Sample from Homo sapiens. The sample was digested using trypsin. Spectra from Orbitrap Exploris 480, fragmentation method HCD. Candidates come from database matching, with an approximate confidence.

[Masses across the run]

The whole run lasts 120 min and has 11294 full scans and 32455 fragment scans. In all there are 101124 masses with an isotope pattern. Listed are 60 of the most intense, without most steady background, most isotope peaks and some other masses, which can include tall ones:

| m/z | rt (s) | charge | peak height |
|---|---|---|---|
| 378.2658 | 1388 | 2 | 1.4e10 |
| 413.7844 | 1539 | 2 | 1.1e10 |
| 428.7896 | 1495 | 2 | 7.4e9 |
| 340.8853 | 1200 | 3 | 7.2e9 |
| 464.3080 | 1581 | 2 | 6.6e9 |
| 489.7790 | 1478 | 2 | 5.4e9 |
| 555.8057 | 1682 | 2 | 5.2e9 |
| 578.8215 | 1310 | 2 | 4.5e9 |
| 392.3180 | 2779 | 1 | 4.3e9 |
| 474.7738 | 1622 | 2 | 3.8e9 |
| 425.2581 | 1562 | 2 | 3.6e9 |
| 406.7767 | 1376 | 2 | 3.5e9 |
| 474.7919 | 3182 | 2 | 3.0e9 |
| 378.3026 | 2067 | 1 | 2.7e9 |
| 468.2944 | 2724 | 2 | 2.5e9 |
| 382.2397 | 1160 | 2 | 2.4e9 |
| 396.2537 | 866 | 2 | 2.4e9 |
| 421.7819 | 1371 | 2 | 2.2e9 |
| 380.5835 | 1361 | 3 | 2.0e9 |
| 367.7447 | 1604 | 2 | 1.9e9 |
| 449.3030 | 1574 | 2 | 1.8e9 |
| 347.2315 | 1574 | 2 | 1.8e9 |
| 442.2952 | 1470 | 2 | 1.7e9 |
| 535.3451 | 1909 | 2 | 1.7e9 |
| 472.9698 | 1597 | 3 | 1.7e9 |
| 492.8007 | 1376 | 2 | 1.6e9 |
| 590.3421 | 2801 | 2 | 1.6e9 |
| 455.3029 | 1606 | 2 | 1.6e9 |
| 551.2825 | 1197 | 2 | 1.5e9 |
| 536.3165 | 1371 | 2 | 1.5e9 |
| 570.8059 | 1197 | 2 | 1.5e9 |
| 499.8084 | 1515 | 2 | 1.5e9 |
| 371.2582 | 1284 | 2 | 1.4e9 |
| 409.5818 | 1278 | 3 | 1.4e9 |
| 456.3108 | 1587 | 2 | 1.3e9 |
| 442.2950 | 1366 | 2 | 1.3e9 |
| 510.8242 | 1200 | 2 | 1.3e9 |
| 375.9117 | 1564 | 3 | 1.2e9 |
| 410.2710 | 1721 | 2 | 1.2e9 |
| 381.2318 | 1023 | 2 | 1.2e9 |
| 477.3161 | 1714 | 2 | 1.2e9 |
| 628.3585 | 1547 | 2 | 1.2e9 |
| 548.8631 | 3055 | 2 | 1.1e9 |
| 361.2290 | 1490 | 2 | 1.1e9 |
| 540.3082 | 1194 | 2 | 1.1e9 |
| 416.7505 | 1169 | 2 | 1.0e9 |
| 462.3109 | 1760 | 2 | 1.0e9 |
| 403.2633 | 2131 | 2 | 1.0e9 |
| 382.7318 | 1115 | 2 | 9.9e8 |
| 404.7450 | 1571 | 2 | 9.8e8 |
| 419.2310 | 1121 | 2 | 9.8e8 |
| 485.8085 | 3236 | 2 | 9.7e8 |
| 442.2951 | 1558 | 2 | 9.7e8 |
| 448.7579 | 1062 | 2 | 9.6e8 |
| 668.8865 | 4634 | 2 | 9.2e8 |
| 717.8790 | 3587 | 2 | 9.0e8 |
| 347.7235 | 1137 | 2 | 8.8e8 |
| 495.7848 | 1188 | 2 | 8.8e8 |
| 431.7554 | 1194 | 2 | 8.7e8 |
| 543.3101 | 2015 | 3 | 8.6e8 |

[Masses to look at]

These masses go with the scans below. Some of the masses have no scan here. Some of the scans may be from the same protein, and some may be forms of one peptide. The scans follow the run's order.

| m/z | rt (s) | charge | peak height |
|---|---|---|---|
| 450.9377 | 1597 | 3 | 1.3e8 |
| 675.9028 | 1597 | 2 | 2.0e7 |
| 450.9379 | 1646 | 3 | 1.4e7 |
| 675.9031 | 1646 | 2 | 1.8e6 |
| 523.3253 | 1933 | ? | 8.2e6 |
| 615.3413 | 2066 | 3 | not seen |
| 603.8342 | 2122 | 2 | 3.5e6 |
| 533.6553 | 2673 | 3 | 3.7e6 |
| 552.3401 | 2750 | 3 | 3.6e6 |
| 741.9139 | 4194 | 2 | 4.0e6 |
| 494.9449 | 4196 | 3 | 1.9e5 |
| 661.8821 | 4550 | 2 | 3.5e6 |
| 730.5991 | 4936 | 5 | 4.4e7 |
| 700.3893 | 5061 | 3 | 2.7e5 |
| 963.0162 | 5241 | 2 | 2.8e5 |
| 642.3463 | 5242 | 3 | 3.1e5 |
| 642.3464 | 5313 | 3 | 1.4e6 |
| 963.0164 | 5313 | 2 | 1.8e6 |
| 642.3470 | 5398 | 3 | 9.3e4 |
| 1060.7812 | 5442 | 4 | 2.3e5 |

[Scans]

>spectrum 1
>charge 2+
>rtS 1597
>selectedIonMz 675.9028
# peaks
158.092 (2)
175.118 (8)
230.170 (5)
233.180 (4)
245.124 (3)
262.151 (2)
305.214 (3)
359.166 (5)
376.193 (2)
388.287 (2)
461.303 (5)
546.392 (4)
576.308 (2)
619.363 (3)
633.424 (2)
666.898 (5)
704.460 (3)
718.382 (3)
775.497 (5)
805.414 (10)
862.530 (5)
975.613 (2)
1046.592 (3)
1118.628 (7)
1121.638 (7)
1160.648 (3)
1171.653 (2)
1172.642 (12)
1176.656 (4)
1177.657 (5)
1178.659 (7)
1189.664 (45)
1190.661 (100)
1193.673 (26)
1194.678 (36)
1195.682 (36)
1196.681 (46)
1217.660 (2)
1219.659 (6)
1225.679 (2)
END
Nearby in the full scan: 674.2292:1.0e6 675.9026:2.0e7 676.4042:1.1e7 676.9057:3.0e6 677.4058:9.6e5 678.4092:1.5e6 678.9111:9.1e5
Marked peaks:
175.118 y1
262.151 y2
376.193 y3
576.308 y5
718.382 y7
805.414 y8
619.363 y9^2
546.392 b2
633.424 b3
704.460 b4
775.497 b5
862.530 b6
975.613 b7
158.092 y1-NH3
245.124 y2-NH3
359.166 y3-NH3
666.898 precursor-H2O^2
305.214 intact tag
Plausible peptides:
- LK(tmtpro)SAASLNSR (prob. 0.99)

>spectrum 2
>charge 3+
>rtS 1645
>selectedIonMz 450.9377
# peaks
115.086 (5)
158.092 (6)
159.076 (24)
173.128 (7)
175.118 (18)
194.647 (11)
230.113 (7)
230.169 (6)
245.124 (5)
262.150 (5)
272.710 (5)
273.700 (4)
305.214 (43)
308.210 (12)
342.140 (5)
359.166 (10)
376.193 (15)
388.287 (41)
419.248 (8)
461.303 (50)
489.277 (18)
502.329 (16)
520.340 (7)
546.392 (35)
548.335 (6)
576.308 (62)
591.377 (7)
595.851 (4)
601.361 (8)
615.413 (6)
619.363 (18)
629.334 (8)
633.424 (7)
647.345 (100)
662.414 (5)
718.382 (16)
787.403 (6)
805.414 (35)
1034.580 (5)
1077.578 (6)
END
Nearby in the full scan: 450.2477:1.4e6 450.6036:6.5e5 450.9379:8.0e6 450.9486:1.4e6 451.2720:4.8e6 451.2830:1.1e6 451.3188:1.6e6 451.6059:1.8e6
The same neutral mass as scan 1, at another charge. The peaks in common include that scan's b3, y1, y2, y3, y5, y7, y8 and y9^2.
Marked peaks:
175.118 y1
262.150 y2
376.193 y3
489.277 y4
576.308 y5
647.345 y6
718.382 y7
805.414 y8
619.363 y9^2
546.392 b2
273.700 b2^2
633.424 b3
158.092 y1-NH3
245.124 y2-NH3
359.166 y3-NH3
629.334 y6-H2O
787.403 y8-H2O
615.413 b3-H2O
308.210 b3-H2O^2
159.076 int. SA
230.113 int. SAA
502.329 int. K(tmtpro)S-H2O
520.340 int. K(tmtpro)S
591.377 int. K(tmtpro)SA
662.414 int. K(tmtpro)SAA
305.214 intact tag
Plausible peptides:
- LK(tmtpro)SAASLNSR (prob. 0.99)

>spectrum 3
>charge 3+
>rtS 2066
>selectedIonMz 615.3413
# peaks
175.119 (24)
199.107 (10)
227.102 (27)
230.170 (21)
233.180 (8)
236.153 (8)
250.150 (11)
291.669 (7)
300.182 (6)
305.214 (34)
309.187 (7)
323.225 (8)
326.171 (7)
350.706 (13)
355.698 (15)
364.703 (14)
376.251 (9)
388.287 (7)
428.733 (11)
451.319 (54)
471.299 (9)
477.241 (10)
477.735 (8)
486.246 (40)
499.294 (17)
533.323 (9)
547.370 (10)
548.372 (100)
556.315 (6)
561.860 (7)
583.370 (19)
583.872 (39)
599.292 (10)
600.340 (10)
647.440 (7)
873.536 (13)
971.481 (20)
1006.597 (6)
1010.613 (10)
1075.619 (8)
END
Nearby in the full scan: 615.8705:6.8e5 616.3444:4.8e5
Marked peaks:
451.319 y1
548.372 y2
647.440 y3
873.536 y5
499.294 b2
250.150 b2^2
600.340 b3
364.703 b4^2
428.733 b5^2
971.481 b6
486.246 b6^2
599.292 b8^2
291.669 b3-H2O^2
355.698 b4-H2O^2
477.241 b6-H2O^2
477.735 b6-NH3^2
471.299 a2
199.107 int. PE-CO
227.102 int. PE
326.171 int. PEV
305.214 intact tag
Plausible peptides:
- (tmtpro)-GHTQQDPEVPK(tmtpro) (prob. 0.99)

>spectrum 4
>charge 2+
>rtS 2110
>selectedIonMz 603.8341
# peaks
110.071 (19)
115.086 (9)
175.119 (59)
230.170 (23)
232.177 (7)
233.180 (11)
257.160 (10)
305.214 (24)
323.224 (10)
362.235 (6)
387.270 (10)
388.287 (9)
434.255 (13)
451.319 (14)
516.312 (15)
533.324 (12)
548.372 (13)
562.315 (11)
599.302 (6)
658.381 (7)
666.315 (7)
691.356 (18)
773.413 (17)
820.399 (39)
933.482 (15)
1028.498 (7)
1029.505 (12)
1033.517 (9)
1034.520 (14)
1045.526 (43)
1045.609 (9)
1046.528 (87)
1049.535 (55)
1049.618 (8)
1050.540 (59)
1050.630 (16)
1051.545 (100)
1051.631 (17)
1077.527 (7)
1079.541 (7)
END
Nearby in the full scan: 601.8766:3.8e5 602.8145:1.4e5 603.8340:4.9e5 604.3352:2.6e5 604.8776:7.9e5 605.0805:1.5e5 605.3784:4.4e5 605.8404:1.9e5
Marked peaks:
175.119 y1
387.270 y3
516.312 y4
773.413 y6
434.255 b1
562.315 b2
691.356 b3
820.399 b4
933.482 b5
257.160 y2-NH3
305.214 intact tag
Plausible peptides:
- (tmtpro)-EQEEIVR (prob. 0.98)

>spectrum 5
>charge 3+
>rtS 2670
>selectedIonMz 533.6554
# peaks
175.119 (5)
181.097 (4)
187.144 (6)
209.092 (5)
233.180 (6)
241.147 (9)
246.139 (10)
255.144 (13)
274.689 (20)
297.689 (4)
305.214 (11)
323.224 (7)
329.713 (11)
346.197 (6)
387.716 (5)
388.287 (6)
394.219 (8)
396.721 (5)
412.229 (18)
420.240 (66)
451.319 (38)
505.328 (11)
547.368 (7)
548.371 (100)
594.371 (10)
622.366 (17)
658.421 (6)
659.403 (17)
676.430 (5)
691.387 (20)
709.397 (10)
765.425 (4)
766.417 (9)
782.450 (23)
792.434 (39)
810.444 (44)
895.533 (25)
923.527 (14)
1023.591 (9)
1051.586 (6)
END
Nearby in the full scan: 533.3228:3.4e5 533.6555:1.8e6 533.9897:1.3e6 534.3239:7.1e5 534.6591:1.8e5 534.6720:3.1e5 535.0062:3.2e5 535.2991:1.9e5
Marked peaks:
451.319 y1
548.371 y2
274.689 y2^2
676.430 y3
594.371 y8^2
412.229 b4
255.144 b5^2
622.366 b6
709.397 b7
810.444 b8
923.527 b9
1051.586 b10
658.421 y3-H2O
659.403 y3-NH3
394.219 b4-H2O
246.139 b5-H2O^2
691.387 b7-H2O
346.197 b7-H2O^2
792.434 b8-H2O
396.721 b8-H2O^2
782.450 a8
895.533 a9
1023.591 a10
305.214 intact tag
Plausible peptides:
- RPASPISTIQPK(tmtpro) (prob. 0.99)

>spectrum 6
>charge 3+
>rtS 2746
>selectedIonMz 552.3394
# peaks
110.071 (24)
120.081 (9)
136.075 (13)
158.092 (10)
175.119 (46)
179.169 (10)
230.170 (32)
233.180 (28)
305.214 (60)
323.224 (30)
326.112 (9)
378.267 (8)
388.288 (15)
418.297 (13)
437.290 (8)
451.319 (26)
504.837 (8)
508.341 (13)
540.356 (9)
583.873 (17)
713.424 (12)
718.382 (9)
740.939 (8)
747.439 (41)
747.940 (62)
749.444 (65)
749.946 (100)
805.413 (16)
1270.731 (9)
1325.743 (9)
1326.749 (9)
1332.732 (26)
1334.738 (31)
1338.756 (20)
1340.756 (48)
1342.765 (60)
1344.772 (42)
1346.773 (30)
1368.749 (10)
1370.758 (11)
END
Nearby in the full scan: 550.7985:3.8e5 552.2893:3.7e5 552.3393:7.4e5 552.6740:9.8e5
Relative to scan 2, the neutral mass is about 304.21 Da heavier. Shared peaks include scan 2's y1, y7 and y8.
Marked peaks:
175.119 y1
718.382 y7
805.413 y8
418.297 b1
504.837 b4^2
540.356 b5^2
583.873 b6^2
158.092 y1-NH3
305.214 intact tag
Plausible peptides:
- (tmtpro)-LK(tmtpro)SAASLNSR (prob. 0.90)

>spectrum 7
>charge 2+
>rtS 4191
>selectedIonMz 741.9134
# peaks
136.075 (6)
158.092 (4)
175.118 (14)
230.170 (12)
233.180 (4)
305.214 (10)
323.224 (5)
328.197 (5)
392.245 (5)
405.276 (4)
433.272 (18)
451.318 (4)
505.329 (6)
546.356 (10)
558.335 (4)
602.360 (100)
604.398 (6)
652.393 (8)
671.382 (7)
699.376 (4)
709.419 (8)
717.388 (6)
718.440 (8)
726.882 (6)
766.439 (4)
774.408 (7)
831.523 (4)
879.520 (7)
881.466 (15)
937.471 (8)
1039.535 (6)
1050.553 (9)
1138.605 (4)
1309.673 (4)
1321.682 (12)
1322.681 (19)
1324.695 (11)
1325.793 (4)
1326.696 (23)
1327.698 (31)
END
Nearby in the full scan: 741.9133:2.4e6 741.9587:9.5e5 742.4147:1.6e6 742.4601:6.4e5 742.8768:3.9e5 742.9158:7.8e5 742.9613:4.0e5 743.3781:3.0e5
Marked peaks:
175.118 y1
602.360 y6
717.388 y7
774.408 y8
937.471 y9
1050.553 y10
433.272 b1
546.356 b2
709.419 b3
766.439 b4
881.466 b5
1039.535 b7
1138.605 b8
158.092 y1-NH3
328.197 y3-NH3
699.376 y7-H2O
405.276 a1
136.075 immonium Y
305.214 intact tag
Plausible peptides:
- (tmtpro)-QLYGDTGVLGR (prob. 0.99)

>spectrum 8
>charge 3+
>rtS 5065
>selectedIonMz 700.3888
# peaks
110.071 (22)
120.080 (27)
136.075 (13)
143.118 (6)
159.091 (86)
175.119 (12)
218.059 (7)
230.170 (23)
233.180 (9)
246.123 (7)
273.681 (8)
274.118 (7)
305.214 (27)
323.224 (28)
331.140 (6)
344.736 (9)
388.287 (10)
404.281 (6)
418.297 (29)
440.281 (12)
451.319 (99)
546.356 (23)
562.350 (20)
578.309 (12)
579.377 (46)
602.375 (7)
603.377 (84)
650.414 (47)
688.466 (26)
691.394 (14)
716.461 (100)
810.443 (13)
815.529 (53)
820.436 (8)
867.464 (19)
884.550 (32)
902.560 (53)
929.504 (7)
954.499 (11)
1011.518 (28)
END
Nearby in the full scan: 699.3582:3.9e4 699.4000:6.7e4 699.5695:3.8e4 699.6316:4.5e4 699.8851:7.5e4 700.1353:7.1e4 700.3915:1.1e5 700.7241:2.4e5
Marked peaks:
451.319 y1
579.377 y2
650.414 y3
810.443 y4
867.464 y5
954.499 y6
1011.518 y7
418.297 b1
546.356 b2
603.377 b3
716.461 b4
815.529 b5
902.560 b6
562.350 y2-NH3
884.550 b6-H2O
688.466 a4
218.059 int. GC(cam)
246.123 int. SW-CO
274.118 int. SW
331.140 int. SWG
159.091 immonium W
305.214 intact tag
Plausible peptides:
- (tmtpro)-LQGIVSWGSGC(cam)AQK(tmtpro) (prob. 0.99)

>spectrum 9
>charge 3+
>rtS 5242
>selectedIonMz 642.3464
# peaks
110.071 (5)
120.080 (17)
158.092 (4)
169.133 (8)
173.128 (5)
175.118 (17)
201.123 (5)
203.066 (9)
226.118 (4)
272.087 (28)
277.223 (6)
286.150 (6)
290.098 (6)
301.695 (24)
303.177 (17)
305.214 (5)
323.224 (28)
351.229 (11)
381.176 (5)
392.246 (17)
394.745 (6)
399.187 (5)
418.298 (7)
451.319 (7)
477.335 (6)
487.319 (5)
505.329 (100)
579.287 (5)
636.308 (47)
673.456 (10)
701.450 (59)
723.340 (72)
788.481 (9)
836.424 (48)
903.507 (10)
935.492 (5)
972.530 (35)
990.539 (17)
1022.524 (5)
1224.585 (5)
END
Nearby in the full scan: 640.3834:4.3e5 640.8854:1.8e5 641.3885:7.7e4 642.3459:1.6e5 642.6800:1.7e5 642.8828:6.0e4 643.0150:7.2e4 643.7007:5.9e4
Marked peaks:
175.118 y1
303.177 y2
579.287 y4
636.308 y5
723.340 y6
836.424 y7
935.492 y8
1022.524 y9
1224.585 y11
392.246 b1
505.329 b2
701.450 b4
788.481 b5
903.507 b6
990.539 b7
158.092 y1-NH3
286.150 y2-NH3
487.319 b2-H2O
972.530 b7-H2O
477.335 a2
673.456 a4
173.128 int. LS-CO
201.123 int. LS
203.066 int. SD
272.087 int. SDS-H2O
290.098 int. SDS
399.187 int. PVSD
120.080 immonium F
305.214 intact tag
Plausible peptides:
- (tmtpro)-SLPVSDSVLSGFEQR (prob. 0.99)

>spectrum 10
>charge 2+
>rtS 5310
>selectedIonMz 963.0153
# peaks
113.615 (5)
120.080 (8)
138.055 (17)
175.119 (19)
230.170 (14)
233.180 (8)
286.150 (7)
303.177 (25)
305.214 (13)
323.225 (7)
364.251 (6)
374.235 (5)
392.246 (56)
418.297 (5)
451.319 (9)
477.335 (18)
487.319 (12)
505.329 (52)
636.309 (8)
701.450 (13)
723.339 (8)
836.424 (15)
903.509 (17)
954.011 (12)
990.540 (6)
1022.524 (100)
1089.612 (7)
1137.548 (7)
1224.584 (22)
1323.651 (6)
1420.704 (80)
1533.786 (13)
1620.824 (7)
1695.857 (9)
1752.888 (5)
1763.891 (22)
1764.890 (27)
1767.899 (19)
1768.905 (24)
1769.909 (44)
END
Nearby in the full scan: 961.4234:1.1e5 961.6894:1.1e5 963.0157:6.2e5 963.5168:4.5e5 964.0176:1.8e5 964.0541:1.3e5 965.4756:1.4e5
The same neutral mass as scan 9, at another charge. The peaks in common include scan 9's b7, y1, y2, y5, y6, y7, y9 and y11.
Marked peaks:
175.119 y1
303.177 y2
636.309 y5
723.339 y6
836.424 y7
1022.524 y9
1137.548 y10
1224.584 y11
1323.651 y12
1420.704 y13
1533.786 y14
392.246 b1
505.329 b2
701.450 b4
903.509 b6
990.540 b7
1089.612 b8
286.150 y2-NH3
487.319 b2-H2O
364.251 a1
477.335 a2
954.011 precursor-H2O^2
120.080 immonium F
305.214 intact tag
Plausible peptides:
- (tmtpro)-SLPVSDSVLSGFEQR (prob. 0.99)

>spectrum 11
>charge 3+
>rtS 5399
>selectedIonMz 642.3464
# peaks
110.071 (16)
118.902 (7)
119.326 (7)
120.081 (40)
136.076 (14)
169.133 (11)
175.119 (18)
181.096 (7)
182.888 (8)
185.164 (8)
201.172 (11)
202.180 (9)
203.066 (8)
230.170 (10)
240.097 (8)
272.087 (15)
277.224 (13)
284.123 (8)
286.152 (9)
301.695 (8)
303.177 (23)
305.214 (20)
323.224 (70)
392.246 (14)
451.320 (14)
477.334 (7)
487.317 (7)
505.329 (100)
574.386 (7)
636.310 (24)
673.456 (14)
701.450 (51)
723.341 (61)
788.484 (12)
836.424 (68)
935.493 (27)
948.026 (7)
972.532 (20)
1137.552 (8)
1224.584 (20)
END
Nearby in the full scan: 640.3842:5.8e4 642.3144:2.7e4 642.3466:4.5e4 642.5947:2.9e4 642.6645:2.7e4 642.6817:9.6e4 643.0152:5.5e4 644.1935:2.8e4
The same precursor as scan 9, but 3 min later. The peaks in common include scan 9's b5, y1, y2, y5, y6, y7, y8 and y11.
Marked peaks:
175.119 y1
303.177 y2
636.310 y5
723.341 y6
836.424 y7
935.493 y8
1137.552 y10
1224.584 y11
392.246 b1
505.329 b2
701.450 b4
788.484 b5
286.152 y2-NH3
487.317 b2-H2O
972.532 b7-H2O
477.334 a2
574.386 a3
673.456 a4
203.066 int. SD
120.081 immonium F
305.214 intact tag
Plausible peptides:
- (tmtpro)-SLPVSDSVLSGFEQR (prob. 0.99)

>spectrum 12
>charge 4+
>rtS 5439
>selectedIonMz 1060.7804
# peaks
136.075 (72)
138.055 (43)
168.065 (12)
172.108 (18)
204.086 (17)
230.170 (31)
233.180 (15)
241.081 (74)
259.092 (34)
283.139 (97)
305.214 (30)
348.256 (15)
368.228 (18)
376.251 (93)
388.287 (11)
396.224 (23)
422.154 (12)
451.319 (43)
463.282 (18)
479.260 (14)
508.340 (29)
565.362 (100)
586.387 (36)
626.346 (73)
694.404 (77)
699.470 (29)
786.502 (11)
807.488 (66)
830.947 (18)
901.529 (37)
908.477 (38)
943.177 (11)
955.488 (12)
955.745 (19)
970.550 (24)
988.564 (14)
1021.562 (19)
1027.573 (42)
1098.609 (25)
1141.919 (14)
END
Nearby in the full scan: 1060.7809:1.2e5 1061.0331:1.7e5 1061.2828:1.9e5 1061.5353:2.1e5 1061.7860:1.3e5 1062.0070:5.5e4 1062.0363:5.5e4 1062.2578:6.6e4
Marked peaks:
451.319 y1
508.340 y2
565.362 y3
694.404 y4
807.488 y5
970.550 y6
1027.573 y7
1098.609 y8
376.251 b1
586.387 b3
699.470 b4
786.502 b5
901.529 b6
988.564 b7
348.256 a1
136.075 immonium Y
305.214 intact tag
Plausible peptides:
- (tmtpro)-APILSDSSC(cam)K(tmtpro)SAYP(ox)GQ(deam)ITSN(deam)MFC(cam)AGYLEGGK(tmtpro) (prob. 0.70)
- (tmtpro)-APILSDSSC(cam)K(tmtpro)SAYPGQ(deam)ITSN(deam)M(ox)FC(cam)AGYLEGGK(tmtpro) (prob. 0.10)
- (tmtpro)-APILSDSSC(cam)K(tmtpro)SAYPGQITSN(deam)M(ox)FC(cam)AGYLEGGK(tmtpro) with an M+1 precursor (prob. 0.05)

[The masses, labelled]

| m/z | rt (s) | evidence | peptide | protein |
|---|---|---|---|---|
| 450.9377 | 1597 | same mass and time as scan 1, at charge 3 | LK(tmtpro)SAASLNSR | PRSS1 of Bos taurus, a contaminant |
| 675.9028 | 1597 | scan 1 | LK(tmtpro)SAASLNSR | PRSS1 of Bos taurus, a contaminant |
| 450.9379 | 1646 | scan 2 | LK(tmtpro)SAASLNSR | PRSS1 of Bos taurus, a contaminant |
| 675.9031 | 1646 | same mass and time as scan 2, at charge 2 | LK(tmtpro)SAASLNSR | PRSS1 of Bos taurus, a contaminant |
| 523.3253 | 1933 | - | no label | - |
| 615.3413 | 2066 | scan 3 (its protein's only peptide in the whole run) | (tmtpro)-GHTQQDPEVPK(tmtpro) | IFI35 (rests on one peptide) |
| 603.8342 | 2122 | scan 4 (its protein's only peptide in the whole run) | (tmtpro)-EQEEIVR | ITSN2 (rests on one peptide) |
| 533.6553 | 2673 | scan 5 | RPASPISTIQPK(tmtpro) | C8G |
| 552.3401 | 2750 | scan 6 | (tmtpro)-LK(tmtpro)SAASLNSR | PRSS1 of Bos taurus, a contaminant |
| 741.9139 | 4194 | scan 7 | (tmtpro)-QLYGDTGVLGR | C8G |
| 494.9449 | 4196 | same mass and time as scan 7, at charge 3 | (tmtpro)-QLYGDTGVLGR | C8G |
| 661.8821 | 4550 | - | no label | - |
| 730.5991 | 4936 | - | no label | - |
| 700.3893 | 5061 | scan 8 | (tmtpro)-LQGIVSWGSGC(cam)AQK(tmtpro) | PRSS1 of Bos taurus, a contaminant |
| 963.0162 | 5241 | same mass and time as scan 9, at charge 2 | (tmtpro)-SLPVSDSVLSGFEQR | C8G |
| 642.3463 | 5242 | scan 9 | (tmtpro)-SLPVSDSVLSGFEQR | C8G |
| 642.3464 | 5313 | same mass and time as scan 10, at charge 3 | (tmtpro)-SLPVSDSVLSGFEQR | C8G |
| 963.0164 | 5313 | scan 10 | (tmtpro)-SLPVSDSVLSGFEQR | C8G |
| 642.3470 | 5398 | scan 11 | (tmtpro)-SLPVSDSVLSGFEQR | C8G |
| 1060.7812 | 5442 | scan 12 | (tmtpro)-APILSDSSC(cam)K(tmtpro)SAYP(ox)GQ(deam)ITSN(deam)MFC(cam)AGYLEGGK(tmtpro) (modification uncertain) | PRSS1 of Bos taurus, a contaminant |

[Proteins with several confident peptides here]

- Scans 1, 2, 6, 8 and 12: 3 peptides of Serine protease 1 (PRSS1, P00760, Bos taurus), a common contaminant. These scans cover residues 113-122, 163-193 and 210-223 of its 246 residues.
- Scans 5, 7, 9, 10 and 11: 3 peptides of Complement component C8 gamma chain (C8G, P07360). These scans cover residues 28-39, 101-111 and 154-168 of its 202 residues.